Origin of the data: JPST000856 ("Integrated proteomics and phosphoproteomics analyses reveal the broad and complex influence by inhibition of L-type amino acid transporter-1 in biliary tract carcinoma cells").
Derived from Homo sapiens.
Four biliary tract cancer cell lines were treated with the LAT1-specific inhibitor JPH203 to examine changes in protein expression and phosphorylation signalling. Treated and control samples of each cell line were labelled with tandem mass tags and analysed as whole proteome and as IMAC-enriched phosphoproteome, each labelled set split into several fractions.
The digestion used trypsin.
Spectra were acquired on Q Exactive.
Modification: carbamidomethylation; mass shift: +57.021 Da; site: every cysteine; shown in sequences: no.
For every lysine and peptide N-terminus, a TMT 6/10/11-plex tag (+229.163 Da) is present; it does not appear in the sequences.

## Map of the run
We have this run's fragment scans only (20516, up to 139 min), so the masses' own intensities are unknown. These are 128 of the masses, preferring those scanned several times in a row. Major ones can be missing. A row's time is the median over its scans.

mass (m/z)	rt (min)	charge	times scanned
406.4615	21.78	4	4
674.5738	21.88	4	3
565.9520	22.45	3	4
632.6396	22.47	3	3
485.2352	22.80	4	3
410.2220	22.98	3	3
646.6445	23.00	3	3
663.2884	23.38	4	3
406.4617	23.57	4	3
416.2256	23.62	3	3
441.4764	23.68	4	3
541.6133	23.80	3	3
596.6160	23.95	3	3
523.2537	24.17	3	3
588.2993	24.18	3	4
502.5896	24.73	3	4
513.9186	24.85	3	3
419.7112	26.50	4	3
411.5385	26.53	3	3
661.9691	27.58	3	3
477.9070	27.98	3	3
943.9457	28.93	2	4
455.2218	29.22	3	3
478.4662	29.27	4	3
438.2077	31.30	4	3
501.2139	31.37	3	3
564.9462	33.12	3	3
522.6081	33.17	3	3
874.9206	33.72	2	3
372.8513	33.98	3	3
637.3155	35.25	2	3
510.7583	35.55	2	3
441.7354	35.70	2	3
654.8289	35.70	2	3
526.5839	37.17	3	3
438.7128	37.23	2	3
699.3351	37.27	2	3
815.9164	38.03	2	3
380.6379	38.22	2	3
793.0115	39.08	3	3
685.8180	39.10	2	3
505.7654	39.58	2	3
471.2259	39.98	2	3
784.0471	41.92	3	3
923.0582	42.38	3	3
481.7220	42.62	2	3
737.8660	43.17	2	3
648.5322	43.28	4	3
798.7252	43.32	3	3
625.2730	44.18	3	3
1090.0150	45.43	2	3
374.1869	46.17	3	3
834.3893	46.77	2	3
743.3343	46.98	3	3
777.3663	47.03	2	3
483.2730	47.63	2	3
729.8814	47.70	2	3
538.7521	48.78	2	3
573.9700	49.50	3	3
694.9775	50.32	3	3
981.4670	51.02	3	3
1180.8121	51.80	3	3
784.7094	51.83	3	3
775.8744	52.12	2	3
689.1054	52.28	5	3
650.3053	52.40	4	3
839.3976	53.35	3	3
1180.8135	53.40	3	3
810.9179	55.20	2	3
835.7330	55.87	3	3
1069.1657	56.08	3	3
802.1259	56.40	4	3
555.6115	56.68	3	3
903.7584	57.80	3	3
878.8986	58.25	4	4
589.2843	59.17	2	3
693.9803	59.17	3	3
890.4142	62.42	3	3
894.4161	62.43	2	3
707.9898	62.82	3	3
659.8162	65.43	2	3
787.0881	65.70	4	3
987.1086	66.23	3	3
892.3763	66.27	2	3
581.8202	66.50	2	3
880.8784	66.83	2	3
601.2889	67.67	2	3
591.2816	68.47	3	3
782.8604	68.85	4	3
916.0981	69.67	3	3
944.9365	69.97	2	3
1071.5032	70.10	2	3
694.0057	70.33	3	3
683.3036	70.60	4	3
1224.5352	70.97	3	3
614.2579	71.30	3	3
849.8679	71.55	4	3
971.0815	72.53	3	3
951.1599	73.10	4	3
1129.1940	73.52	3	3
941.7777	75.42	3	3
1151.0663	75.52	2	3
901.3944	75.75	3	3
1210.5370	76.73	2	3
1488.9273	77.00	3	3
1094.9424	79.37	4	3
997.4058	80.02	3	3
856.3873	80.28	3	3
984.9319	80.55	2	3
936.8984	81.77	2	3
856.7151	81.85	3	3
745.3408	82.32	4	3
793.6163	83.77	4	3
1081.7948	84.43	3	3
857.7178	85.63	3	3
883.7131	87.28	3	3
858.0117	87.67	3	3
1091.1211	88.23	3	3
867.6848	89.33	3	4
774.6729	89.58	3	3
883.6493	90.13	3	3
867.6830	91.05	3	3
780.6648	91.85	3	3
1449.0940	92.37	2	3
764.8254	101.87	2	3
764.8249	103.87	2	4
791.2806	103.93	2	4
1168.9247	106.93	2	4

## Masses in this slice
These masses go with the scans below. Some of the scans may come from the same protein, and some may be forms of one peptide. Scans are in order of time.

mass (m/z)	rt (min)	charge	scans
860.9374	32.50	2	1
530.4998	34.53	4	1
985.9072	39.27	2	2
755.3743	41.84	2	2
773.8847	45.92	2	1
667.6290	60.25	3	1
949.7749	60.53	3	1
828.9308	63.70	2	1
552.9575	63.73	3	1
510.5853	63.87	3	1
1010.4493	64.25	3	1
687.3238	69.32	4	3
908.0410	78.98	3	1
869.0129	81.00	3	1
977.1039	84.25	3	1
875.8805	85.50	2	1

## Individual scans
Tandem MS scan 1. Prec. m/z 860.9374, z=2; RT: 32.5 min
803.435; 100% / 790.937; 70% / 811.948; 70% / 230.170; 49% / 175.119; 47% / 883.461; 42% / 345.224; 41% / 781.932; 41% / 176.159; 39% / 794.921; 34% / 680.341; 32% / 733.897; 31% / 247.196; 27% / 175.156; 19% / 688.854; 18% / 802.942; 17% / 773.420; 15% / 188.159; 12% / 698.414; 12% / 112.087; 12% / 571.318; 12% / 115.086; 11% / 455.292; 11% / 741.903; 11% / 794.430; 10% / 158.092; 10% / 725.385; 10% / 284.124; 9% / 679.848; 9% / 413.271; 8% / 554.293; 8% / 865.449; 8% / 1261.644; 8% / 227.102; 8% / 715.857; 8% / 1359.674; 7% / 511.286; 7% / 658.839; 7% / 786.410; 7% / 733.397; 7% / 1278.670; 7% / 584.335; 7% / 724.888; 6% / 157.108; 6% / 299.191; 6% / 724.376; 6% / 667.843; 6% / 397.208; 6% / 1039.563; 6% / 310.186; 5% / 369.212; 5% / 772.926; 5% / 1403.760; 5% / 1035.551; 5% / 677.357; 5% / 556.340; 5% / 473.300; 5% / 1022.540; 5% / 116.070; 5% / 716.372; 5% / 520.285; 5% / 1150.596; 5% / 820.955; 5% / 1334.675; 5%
Assignment: S(+79.97)RERPSQPEGLR, secure, 99%
Source protein: Eukaryotic translation initiation factor 4 gamma 1 (EIF4G1, Q04637)
Peak identities:
175.119  y1
345.224  y3
571.318  y5
786.410  y7
883.461  y8
1039.563  y9
520.285  y9++
157.108  y1-H2O
158.092  y1-NH3
554.293  y5-NH3
865.449  y8-H2O
1022.540  y9-NH3
1150.596  y10-H2O
455.292  b2-H3PO4
584.335  b3-H3PO4
1278.670  b9-H3PO4
724.888  b11-H3PO4++
811.948  prec-H3PO4++
284.124  internal PEG
397.208  internal PEGL
112.087  R-NH3 immonium
230.170  intact tag
725.385  b11-H3PO4++ iso1

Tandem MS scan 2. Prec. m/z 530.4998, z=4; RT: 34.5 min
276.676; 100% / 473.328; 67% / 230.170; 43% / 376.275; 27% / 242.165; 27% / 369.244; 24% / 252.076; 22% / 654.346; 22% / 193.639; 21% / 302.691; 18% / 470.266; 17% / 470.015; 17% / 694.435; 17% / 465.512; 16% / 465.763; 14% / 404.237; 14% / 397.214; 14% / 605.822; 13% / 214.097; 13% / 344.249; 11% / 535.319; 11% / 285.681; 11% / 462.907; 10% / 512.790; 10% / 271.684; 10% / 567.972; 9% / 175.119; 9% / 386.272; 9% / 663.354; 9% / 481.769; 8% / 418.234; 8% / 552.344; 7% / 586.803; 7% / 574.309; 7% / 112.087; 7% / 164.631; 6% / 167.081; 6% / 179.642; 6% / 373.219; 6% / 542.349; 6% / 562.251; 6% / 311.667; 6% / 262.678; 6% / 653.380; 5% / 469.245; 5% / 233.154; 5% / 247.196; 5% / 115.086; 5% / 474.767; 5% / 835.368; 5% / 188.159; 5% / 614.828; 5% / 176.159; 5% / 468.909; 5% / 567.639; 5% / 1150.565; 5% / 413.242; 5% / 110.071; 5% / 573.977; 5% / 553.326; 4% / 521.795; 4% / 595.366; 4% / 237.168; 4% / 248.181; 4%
Assignment: RPS(+79.97)PGEM(+15.99)RDQS(+79.97)PK, secure, 99%
Source protein: Phostensin (PPP1R18, Q6NYC8)
Peak identities:
376.275  y1
473.328  y2
237.168  y2++
386.272  b1
193.639  b1++
242.165  b2++
542.349  y3-H3PO4
552.344  b3-H3PO4
276.676  b3-H3PO4++
418.234  b6-H3PO4++
112.087  R-NH3 immonium
230.170  intact tag

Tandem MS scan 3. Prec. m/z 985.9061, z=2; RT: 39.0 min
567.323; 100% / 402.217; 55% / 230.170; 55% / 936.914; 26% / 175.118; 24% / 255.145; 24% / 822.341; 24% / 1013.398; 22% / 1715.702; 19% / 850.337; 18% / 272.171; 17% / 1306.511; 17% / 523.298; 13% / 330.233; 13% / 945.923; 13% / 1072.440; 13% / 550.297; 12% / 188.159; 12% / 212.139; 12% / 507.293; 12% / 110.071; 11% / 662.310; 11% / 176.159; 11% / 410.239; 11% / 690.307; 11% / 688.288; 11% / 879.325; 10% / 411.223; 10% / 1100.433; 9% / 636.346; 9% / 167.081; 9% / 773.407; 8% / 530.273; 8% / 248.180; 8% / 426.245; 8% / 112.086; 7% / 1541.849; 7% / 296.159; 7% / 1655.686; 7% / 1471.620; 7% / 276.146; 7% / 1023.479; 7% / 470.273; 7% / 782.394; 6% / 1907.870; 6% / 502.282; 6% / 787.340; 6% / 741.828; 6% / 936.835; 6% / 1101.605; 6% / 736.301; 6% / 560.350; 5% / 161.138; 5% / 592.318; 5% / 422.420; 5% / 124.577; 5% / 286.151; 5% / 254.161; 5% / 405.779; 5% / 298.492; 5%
Assignment: GDQCCYSHS(+79.97)PPTPR, secure, 99%
Source protein: tRNA (guanine(26)-N(2))-dimethyltransferase (TRMT1, Q9NXH9)
Peak identities:
175.118  y1
272.171  y2
470.273  y4
567.323  y5
402.217  b2
530.273  b3
690.307  b4
850.337  b5
1013.398  b6
1100.433  b7
254.161  y2-H2O
255.145  y2-NH3
550.297  y5-NH3
636.346  y6-H3PO4
773.407  y7-H3PO4
1471.620  y12-H3PO4
1306.511  b9-H3PO4
502.282  a3
662.310  a4
822.341  a5
1072.440  a7
936.914  prec-H3PO4++
296.159  internal PPT
110.071  H immonium
112.086  R-NH3 immonium
230.170  intact tag

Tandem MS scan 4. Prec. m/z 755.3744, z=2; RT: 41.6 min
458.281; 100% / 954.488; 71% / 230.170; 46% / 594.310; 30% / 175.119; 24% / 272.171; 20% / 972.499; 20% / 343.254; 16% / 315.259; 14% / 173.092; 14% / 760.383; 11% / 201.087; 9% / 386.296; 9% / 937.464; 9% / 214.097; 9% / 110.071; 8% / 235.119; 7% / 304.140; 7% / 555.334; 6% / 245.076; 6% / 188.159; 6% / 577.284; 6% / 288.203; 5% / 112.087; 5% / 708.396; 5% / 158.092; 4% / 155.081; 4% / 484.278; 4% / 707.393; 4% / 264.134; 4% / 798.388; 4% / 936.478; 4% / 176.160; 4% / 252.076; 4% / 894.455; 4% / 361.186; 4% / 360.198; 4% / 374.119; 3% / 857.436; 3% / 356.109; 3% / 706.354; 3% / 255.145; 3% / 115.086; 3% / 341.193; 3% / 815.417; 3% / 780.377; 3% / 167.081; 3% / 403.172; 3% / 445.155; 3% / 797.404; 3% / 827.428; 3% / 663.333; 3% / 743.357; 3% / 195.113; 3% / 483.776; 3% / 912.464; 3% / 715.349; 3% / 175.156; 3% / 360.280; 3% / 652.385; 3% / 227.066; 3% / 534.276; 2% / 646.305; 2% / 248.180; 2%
Assignment: LDPPPS(+79.97)PHANR, secure, 99%
Source protein: Arf-GAP with GTPase, ANK repeat and PH domain-containing protein 1 (AGAP1, Q9UPQ3)
Peak identities:
175.119  y1
360.198  y3
594.310  y5
343.254  b1
458.281  b2
555.334  b3
652.385  b4
158.092  y1-NH3
577.284  y5-NH3
663.333  y6-H3PO4
760.383  y7-H3PO4
857.436  y8-H3PO4
954.488  y9-H3PO4
315.259  a1
195.113  internal PP
235.119  internal PH
110.071  H immonium
112.087  R-NH3 immonium
230.170  intact tag

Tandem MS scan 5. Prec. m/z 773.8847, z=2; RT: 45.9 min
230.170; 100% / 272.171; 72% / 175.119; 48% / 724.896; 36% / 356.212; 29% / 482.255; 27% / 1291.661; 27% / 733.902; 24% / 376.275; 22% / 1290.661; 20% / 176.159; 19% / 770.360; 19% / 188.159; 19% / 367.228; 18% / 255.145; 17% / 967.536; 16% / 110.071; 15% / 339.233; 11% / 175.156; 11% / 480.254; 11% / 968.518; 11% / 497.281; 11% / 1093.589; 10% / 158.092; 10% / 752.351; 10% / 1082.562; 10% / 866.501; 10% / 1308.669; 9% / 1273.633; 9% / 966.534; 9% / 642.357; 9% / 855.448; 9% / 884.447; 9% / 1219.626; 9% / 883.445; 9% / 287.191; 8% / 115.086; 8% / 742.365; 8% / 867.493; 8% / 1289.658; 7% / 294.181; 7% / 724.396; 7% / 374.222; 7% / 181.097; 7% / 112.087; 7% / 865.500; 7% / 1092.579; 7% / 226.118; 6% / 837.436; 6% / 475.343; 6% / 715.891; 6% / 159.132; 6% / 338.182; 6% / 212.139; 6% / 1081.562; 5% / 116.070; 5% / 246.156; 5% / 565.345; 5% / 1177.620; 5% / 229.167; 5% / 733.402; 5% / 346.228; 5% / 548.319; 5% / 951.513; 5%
Assignment: HDSGGSLPLT(+79.97)PR picked at isotope +1, secure, 99%
Source protein: Protein HEXIM2 (HEXIM2, Q96MH2)
Peak identities:
175.119  y1
272.171  y2
367.228  b1
482.255  b2
770.360  b6
883.445  b7
1093.589  b9
158.092  y1-NH3
255.145  y2-NH3
565.345  y5-H3PO4
966.534  y10-H3PO4
1081.562  y11-H3PO4
752.351  b6-H2O
339.233  a1
742.365  a6
855.448  a7
724.396  prec-H3PO4++
110.071  H immonium
112.087  R-NH3 immonium
230.170  intact tag
724.896  prec-H3PO4++ iso1
884.447  b7 iso1
967.536  y10-H3PO4 iso1
1082.562  y11-H3PO4 iso1

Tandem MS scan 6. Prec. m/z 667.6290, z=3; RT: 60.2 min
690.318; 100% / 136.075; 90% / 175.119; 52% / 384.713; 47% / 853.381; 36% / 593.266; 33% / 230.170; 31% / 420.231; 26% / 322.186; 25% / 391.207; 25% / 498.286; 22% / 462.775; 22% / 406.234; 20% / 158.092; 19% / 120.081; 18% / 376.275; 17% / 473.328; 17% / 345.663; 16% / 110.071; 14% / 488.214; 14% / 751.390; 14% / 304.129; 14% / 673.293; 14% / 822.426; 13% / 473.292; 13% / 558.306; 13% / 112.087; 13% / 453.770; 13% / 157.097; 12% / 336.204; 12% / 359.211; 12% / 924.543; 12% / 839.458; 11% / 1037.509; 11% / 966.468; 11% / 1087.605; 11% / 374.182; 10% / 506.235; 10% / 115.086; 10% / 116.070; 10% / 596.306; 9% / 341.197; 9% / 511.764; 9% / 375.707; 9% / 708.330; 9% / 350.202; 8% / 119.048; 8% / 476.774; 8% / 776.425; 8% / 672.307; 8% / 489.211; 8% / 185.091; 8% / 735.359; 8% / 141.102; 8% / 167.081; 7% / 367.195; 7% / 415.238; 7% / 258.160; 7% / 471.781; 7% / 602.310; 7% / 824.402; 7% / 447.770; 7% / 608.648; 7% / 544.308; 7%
Assignment: ERPSS(+79.97)AIYPSDS(+79.97)FR, favoured, 75%; or ERPS(+79.97)SAIYPSDS(+79.97)FR, outside chance, 25%
Too few site-determining ions to place the modification firmly.
Source protein: Rho guanine nucleotide exchange factor 2 (ARHGEF2, Q92974)
Peak identities for the leading candidate:
175.119  y1
322.186  y2
359.211  b1
258.160  b2++
350.202  b4++
158.092  y1-NH3
391.207  y3-H3PO4
506.235  y4-H3PO4
593.266  y5-H3PO4
690.318  y6-H3PO4
345.663  y6-H3PO4++
853.381  y7-H3PO4
966.468  y8-H3PO4
1037.509  y9-H3PO4
498.286  b2-NH3
341.197  b4-H2O++
384.713  b5-H3PO4++
839.458  b6-H3PO4
420.231  b6-H3PO4++
476.774  b7-H3PO4++
558.306  b8-H3PO4++
157.097  internal PS-CO
167.081  internal PS-H2O
185.091  internal PS
112.087  R-NH3 immonium
120.081  F immonium
136.075  Y immonium
230.170  intact tag

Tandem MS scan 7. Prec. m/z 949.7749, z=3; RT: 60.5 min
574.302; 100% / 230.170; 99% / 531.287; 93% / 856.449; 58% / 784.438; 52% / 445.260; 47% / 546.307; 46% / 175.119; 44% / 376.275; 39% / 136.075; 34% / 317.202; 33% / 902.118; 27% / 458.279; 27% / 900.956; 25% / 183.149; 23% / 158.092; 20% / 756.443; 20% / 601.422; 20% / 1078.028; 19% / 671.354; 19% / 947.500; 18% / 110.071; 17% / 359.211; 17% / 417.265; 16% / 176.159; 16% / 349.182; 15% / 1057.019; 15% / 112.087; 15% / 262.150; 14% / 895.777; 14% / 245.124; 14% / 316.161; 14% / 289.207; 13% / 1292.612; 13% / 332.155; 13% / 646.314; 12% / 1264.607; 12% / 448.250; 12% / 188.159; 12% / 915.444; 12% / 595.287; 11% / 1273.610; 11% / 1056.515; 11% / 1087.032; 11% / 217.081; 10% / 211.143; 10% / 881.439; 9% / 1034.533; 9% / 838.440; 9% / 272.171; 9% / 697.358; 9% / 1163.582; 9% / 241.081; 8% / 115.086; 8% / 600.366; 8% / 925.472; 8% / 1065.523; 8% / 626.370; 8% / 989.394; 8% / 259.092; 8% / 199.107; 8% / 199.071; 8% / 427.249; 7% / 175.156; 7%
Assignment: SQEPIYSEEASGPRS(+79.97)PLDM(+15.99)VSSR, probable, 90%; or SQEPIYSEEAS(+79.97)GPRSPLDM(+15.99)VSSR, outside chance, 5%
Too few site-determining ions to place the modification firmly.
Source protein: KICSTOR complex protein SZT2 (SZT2, Q5T011)
Peak identities for the leading candidate:
175.119  y1
262.150  y2
349.182  y3
448.250  y4
595.287  y5
317.202  b1
445.260  b2
574.302  b3
671.354  b4
784.438  b5
947.500  b6
1034.533  b7
1163.582  b8
1292.612  b9
158.092  y1-NH3
245.124  y2-NH3
332.155  y3-NH3
531.287  y5-CH4SO
646.314  y6-CH4SO
856.449  y8-CH4SO
427.249  b2-H2O
915.444  b15-H3PO4++
1078.028  b18-H3PO4++
289.207  a1
417.265  a2
546.307  a3
756.443  a5
183.149  internal PI-CO
199.071  internal SE-H2O
211.143  internal PI
217.081  internal SE
241.081  internal EE-H2O
259.092  internal EE
112.087  R-NH3 immonium
136.075  Y immonium
230.170  intact tag

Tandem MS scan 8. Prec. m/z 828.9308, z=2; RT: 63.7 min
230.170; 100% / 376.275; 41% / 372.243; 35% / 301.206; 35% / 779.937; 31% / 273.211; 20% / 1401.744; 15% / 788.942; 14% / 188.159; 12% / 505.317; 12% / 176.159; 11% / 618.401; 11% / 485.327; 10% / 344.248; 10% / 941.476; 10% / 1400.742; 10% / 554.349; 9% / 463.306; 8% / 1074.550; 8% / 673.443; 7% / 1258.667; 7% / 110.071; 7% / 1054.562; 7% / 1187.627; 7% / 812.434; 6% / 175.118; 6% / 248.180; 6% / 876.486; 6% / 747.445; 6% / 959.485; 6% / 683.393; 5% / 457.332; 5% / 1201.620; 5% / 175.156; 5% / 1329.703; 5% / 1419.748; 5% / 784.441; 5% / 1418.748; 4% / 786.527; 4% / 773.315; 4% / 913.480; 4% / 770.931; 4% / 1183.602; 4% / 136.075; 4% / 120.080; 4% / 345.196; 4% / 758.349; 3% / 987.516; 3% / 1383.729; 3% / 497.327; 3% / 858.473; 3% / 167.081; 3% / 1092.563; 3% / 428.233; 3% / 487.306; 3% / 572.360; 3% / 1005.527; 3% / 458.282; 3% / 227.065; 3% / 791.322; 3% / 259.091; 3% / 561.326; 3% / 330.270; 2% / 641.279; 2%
Assignment: AALS(+79.97)EEELEK, secure, 99%
Source protein: Eukaryotic translation initiation factor 4 gamma 1 (EIF4G1, Q04637)
Peak identities:
376.275  y1
505.317  y2
618.401  y3
747.445  y4
876.486  y5
1005.527  y6
301.206  b1
372.243  b2
485.327  b3
487.306  y2-H2O
858.473  y5-H2O
987.516  y6-H2O
1074.550  y7-H3PO4
1187.627  y8-H3PO4
1258.667  y9-H3PO4
554.349  b4-H3PO4
683.393  b5-H3PO4
812.434  b6-H3PO4
941.476  b7-H3PO4
1054.562  b8-H3PO4
1183.602  b9-H3PO4
273.211  a1
344.248  a2
457.332  a3
779.937  prec-H3PO4++
259.091  internal EE
230.170  intact tag

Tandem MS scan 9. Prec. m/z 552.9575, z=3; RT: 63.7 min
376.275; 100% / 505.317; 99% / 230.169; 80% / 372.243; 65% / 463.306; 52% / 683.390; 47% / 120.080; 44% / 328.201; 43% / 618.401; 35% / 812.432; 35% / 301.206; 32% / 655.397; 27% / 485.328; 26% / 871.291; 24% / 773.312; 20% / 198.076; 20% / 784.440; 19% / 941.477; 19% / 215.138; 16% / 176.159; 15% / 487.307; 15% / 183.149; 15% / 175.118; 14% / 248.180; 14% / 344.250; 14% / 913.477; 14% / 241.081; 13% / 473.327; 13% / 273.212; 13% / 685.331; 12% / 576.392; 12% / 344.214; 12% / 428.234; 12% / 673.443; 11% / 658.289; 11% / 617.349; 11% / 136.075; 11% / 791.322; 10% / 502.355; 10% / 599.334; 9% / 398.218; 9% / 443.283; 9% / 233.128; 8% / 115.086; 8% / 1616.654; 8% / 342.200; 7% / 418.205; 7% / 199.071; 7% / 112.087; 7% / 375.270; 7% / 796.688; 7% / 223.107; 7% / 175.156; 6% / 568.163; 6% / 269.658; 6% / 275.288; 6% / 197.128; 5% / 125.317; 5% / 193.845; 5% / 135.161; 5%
Same neutral mass as scan 8, in a different charge state and at about the same time. Recurring here: scan 8's b1, b2, b3, y1, y2 and y3.
Assignment: AALS(+79.97)EEELEK, secure, 99%
Source protein: Eukaryotic translation initiation factor 4 gamma 1 (EIF4G1, Q04637)
Peak identities:
376.275  y1
505.317  y2
618.401  y3
301.206  b1
372.243  b2
485.328  b3
487.307  y2-H2O
683.390  b5-H3PO4
812.432  b6-H3PO4
941.477  b7-H3PO4
273.212  a1
344.250  a2
230.169  intact tag

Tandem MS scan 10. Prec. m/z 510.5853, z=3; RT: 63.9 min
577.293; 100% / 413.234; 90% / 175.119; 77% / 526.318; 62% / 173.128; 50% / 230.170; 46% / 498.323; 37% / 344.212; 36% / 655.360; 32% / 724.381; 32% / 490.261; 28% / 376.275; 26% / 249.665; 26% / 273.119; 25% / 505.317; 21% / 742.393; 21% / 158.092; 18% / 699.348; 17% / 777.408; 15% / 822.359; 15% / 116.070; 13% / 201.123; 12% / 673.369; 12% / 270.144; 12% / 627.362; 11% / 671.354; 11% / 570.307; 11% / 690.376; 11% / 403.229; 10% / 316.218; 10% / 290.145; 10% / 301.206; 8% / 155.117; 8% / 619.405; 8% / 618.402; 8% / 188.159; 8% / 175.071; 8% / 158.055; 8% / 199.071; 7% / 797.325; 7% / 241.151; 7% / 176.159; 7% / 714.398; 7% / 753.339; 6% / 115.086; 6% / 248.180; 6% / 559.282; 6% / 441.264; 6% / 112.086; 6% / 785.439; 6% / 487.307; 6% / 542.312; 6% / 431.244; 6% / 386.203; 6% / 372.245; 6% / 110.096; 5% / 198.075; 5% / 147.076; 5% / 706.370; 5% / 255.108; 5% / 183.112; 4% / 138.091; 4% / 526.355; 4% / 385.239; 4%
Assignment: NS(+79.97)LESISSIDR, secure, 99%
Source protein: Protein scribble homolog (SCRIB, Q14160)
Peak identities:
175.119  y1
290.145  y2
403.229  y3
490.261  y4
577.293  y5
690.376  y6
777.408  y7
344.212  b1
753.339  b4
158.092  y1-NH3
273.119  y2-NH3
386.203  y3-NH3
559.282  y5-H2O
413.234  b2-H3PO4
526.318  b3-H3PO4
655.360  b4-H3PO4
742.393  b5-H3PO4
822.359  b5-H2O
316.218  a1
147.076  internal SS-CO
173.128  internal SI-CO
175.071  internal SS
183.112  internal SI-H2O
201.123  internal SI
112.086  R-NH3 immonium
230.170  intact tag

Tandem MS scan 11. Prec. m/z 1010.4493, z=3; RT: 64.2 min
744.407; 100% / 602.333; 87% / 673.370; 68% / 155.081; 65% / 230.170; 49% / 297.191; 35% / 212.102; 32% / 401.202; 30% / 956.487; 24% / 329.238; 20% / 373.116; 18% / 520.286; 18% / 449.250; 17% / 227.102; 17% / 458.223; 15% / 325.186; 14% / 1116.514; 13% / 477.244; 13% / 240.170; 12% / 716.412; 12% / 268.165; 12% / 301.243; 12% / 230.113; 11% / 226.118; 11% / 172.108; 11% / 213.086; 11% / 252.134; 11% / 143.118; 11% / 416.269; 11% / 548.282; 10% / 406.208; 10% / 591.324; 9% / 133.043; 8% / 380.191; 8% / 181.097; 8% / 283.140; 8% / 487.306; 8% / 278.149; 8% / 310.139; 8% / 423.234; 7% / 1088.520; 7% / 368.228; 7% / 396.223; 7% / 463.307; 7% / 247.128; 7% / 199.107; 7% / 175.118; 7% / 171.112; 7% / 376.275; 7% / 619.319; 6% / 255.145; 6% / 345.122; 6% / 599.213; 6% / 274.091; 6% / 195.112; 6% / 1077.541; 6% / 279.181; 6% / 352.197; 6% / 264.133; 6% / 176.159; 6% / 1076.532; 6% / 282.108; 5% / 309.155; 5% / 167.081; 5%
Assignment: VSADAAPDCPETSNQT(+79.97)PPGPGAAAGPGID, uncertain, 60%; or VSADAAPDCPETS(+79.97)NQTPPGPGAAAGPGID, outside chance, 15%; or VSADAAPDCPET(+79.97)SNQTPPGPGAAAGPGID, outside chance, 15%
Too few site-determining ions to place the modification firmly.
Source protein: tRNA (guanine(26)-N(2))-dimethyltransferase (TRMT1, Q9NXH9)
Peak identities for the leading candidate:
247.128  y2
401.202  y4
458.223  y5
1076.532  y13
329.238  b1
416.269  b2
487.306  b3
602.333  b4
673.370  b5
744.407  b6
956.487  b8
1116.514  b9
301.243  a1
716.412  a6
1088.520  a9
212.102  internal GPG
226.118  internal PGA
252.134  internal PPG
268.165  internal PGI
283.140  internal GPGA
309.155  internal PGPG
325.186  internal GPGI
373.116  internal PDC
380.191  internal PGPGA
406.208  internal PPGPG
477.244  internal PPGPGA
599.213  internal PDCPE
133.043  C(cam) immonium
230.170  intact tag
1077.541  y13 iso1

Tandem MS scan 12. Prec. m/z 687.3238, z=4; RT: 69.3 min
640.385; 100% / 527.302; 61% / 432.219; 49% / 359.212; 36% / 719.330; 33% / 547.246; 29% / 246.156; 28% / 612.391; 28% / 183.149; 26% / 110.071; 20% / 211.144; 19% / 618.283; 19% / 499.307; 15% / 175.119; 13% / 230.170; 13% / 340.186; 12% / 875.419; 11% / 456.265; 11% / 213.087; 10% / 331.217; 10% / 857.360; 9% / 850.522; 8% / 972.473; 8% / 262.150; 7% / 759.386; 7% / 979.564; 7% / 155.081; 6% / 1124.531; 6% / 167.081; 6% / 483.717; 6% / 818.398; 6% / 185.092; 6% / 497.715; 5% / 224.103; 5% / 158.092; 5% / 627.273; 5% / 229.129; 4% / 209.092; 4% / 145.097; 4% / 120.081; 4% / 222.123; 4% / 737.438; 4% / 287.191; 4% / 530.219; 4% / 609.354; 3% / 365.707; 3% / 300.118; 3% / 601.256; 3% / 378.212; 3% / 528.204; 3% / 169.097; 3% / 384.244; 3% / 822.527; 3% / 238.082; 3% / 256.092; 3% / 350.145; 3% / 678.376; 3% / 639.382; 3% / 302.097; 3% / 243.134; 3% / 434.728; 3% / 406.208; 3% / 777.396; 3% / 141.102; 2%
Assignment: EPALPLEPDSGGNTSPGVT(+79.97)AN(+0.98)GEAR, probable, 90%
Source protein: Rho guanine nucleotide exchange factor 2 (ARHGEF2, Q92974)
Peak identities:
175.119  y1
246.156  y2
432.219  y4
547.246  y5
618.283  y6
359.212  b1
456.265  b2
527.302  b3
640.385  b4
737.438  b5
850.522  b6
979.564  b7
158.092  y1-NH3
229.129  y2-NH3
530.219  y5-NH3
601.256  y6-NH3
331.217  a1
499.307  a3
612.391  a4
822.527  a6
141.102  internal PA-CO
155.081  internal PG
167.081  internal SP-H2O
169.097  internal PA
183.149  internal LP-CO
185.092  internal SP
211.144  internal LP
213.087  internal PD
243.134  internal LE
300.118  internal PDS
302.097  internal N(+0.98)GE
340.186  internal PLE
528.204  internal PDSGGN
230.170  intact tag

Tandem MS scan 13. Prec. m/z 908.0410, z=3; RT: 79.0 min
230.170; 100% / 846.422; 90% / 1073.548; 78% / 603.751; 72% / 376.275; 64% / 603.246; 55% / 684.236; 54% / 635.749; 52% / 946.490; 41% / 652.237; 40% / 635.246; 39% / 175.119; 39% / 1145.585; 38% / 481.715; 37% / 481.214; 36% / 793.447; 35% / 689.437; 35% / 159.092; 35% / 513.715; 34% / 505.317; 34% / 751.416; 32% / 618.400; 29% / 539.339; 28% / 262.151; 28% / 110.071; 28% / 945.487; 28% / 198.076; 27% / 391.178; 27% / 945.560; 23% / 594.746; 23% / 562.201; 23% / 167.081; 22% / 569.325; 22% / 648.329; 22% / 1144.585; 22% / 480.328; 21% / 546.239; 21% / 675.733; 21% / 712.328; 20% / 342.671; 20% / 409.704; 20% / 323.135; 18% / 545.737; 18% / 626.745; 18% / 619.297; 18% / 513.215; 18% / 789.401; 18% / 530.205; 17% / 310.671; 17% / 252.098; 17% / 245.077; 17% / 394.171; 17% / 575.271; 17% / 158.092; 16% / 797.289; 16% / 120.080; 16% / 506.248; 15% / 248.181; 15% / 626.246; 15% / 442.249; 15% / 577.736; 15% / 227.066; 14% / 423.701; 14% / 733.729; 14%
Assignment: M(+15.99)ES(+79.97)HS(+79.97)EDEDLAGAVGGLGWNSR, secure, 99%
Source protein: Protein HEXIM2 (HEXIM2, Q96MH2)
Peak identities:
175.119  y1
262.151  y2
619.297  y5
789.401  y7
846.422  y8
945.487  y9
1073.548  y11
1144.585  y12
506.248  b2
158.092  y1-NH3
442.249  b2-CH4SO
575.271  b3-H3PO4
712.328  b4-H3PO4
562.201  b7-H3PO4++
684.236  b9-H3PO4++
110.071  H immonium
159.092  W immonium
230.170  intact tag

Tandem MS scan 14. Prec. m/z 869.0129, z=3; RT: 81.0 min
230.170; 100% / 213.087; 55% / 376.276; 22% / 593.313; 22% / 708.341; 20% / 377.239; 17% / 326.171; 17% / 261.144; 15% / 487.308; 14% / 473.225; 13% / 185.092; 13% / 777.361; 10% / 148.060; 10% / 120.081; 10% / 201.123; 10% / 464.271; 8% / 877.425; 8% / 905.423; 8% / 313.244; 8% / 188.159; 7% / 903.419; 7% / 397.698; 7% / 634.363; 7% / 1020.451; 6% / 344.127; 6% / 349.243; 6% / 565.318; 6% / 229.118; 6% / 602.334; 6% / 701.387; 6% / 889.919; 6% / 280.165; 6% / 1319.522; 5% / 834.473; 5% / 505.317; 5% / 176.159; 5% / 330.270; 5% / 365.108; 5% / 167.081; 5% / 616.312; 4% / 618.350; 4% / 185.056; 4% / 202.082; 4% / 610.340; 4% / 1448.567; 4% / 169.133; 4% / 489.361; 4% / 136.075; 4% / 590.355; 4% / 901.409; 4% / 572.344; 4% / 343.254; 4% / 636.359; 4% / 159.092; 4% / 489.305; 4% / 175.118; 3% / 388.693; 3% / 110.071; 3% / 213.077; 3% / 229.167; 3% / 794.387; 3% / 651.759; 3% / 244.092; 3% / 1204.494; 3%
Assignment: FSEDS(+79.97)QDS(+79.97)DDEKMPDLE, secure, 99%
Source protein: a variant or close relative of Prostaglandin E synthase 3 (PTGES3, Q15185)
Peak identities:
148.060  y1
261.144  y2
473.225  y4
377.239  b1
464.271  b2
593.313  b3
708.341  b4
777.361  b5-H3PO4
905.423  b6-H3PO4
1020.451  b7-H3PO4
349.243  a1
565.318  a3
326.171  internal PDL
344.127  internal MPD
602.334  internal DEK
618.350  internal EKM
701.387  internal KMPD
120.081  F immonium
230.170  intact tag

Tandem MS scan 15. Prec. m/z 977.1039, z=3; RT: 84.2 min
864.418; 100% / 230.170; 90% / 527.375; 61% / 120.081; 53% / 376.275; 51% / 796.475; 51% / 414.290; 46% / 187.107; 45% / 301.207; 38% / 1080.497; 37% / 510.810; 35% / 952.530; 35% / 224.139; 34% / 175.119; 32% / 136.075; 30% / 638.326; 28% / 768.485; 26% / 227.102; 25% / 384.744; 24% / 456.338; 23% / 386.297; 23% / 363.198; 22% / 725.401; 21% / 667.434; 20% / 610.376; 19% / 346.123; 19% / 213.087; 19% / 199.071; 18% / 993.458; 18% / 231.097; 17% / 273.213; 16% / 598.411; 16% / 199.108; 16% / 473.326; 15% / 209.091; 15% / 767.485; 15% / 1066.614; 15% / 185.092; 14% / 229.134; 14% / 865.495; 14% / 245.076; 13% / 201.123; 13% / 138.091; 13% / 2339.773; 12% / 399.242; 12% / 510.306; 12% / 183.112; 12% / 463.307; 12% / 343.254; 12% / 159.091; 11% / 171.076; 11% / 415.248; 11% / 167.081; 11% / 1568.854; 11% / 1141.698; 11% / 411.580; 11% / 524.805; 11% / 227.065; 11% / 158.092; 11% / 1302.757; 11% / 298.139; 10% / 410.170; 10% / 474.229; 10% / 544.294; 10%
Assignment: AILAS(+79.97)ESS(+79.97)IETEDLSEPEFQSTR picked at isotope +1, uncertain, 40%; or AILAS(+79.97)ES(+79.97)SIETEDLSEPEFQSTR picked at isotope +1, outside chance, 35%; or AILAS(+79.97)ESSIET(+79.97)EDLSEPEFQSTR picked at isotope +1, outside chance, 15%
Too few site-determining ions to place the modification firmly.
Source protein: KICSTOR complex protein SZT2 (SZT2, Q5T011)
Peak identities for the leading candidate:
175.119  y1
363.198  y3
638.326  y5
864.418  y7
993.458  y8
1080.497  y9
301.207  b1
414.290  b2
527.375  b3
598.411  b4
158.092  y1-NH3
474.229  y4-NH3
667.434  b5-H3PO4
796.475  b6-H3PO4
273.213  a1
386.297  a2
346.123  internal TED
120.081  F immonium
230.170  intact tag

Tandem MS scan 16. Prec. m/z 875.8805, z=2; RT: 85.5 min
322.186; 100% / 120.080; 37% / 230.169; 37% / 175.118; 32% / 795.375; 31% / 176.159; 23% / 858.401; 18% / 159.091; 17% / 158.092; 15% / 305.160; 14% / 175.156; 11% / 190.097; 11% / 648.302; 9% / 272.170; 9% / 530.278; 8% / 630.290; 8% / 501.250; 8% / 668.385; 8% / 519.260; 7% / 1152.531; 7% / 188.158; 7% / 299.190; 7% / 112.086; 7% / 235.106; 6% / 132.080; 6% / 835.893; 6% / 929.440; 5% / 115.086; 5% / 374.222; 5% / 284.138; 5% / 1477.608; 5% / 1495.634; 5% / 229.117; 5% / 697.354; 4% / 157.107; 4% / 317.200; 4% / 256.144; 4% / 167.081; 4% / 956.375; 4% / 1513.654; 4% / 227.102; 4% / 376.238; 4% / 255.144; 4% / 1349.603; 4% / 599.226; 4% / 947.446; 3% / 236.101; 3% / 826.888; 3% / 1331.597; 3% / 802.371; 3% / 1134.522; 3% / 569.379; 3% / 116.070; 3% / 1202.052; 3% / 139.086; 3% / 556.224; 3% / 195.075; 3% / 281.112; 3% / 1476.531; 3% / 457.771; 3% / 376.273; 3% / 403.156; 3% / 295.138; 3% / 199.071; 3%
Assignment: SS(+79.97)DELDAWTDFR, favoured, 75%; or S(+79.97)SDELDAWTDFR, outside chance, 25%
Too few site-determining ions to place the modification firmly.
Source protein: Forkhead box protein O3 (FOXO3, O43524)
Peak identities for the leading candidate:
175.118  y1
322.186  y2
795.375  y6
1152.531  y9
317.200  b1
599.226  b3
956.375  b6
157.107  y1-H2O
158.092  y1-NH3
305.160  y2-NH3
1134.522  y9-H2O
501.250  b3-H3PO4
630.290  b4-H3PO4
858.401  b6-H3PO4
929.440  b7-H3PO4
1331.597  b10-H3PO4
826.888  prec-H3PO4++
229.117  internal LD
403.156  internal WTD
112.086  R-NH3 immonium
120.080  F immonium
159.091  W immonium
230.169  intact tag

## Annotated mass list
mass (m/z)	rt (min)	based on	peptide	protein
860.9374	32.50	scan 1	S(+79.97)RERPSQPEGLR	EIF4G1
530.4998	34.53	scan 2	RPS(+79.97)PGEM(+15.99)RDQS(+79.97)PK	PPP1R18
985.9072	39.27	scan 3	GDQCCYSHS(+79.97)PPTPR	TRMT1
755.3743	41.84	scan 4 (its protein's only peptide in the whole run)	LDPPPS(+79.97)PHANR	AGAP1 (rests on one peptide)
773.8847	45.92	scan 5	HDSGGSLPLT(+79.97)PR picked at isotope +1	HEXIM2
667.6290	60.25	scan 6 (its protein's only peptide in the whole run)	ERPSS(+79.97)AIYPSDS(+79.97)FR (site uncertain)	ARHGEF2 (rests on one peptide)
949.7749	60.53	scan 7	SQEPIYSEEASGPRS(+79.97)PLDM(+15.99)VSSR (site uncertain)	SZT2
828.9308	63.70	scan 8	AALS(+79.97)EEELEK	EIF4G1
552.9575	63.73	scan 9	AALS(+79.97)EEELEK	EIF4G1
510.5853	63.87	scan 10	NS(+79.97)LESISSIDR	SCRIB
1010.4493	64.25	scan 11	VSADAAPDCPETSNQT(+79.97)PPGPGAAAGPGID (site uncertain)	TRMT1
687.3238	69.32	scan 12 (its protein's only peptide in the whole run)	EPALPLEPDSGGNTSPGVT(+79.97)AN(+0.98)GEAR	ARHGEF2 (rests on one peptide)
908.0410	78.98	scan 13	M(+15.99)ES(+79.97)HS(+79.97)EDEDLAGAVGGLGWNSR	HEXIM2
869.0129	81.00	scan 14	FSEDS(+79.97)QDS(+79.97)DDEKMPDLE	a variant or close relative of PTGES3
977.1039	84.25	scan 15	AILAS(+79.97)ESS(+79.97)IETEDLSEPEFQSTR picked at isotope +1 (site uncertain)	SZT2
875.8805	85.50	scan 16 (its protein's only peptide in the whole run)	SS(+79.97)DELDAWTDFR (site uncertain)	FOXO3 (rests on one peptide)

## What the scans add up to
- Scans 1, 8 and 9: 2 peptides of Eukaryotic translation initiation factor 4 gamma 1 (EIF4G1, Q04637). These scans cover residues 1194-1205 and 1235-1244 of its 1599 residues.
- Scans 3 and 11: 2 peptides of tRNA (guanine(26)-N(2))-dimethyltransferase (TRMT1, Q9NXH9). These scans cover residues 617-659 of its 659 residues.
- Scans 5 and 13: 2 peptides of Protein HEXIM2 (HEXIM2, Q96MH2). These scans cover residues 37-70 of its 286 residues.
- Scans 6 and 12: 2 peptides of Rho guanine nucleotide exchange factor 2 (ARHGEF2, Q92974). These scans cover residues 118-131 and 682-706 of its 986 residues.
- Scans 7 and 15: 2 peptides of KICSTOR complex protein SZT2 (SZT2, Q5T011). These scans cover residues 1382-1404 and 2122-2144 of its 3432 residues.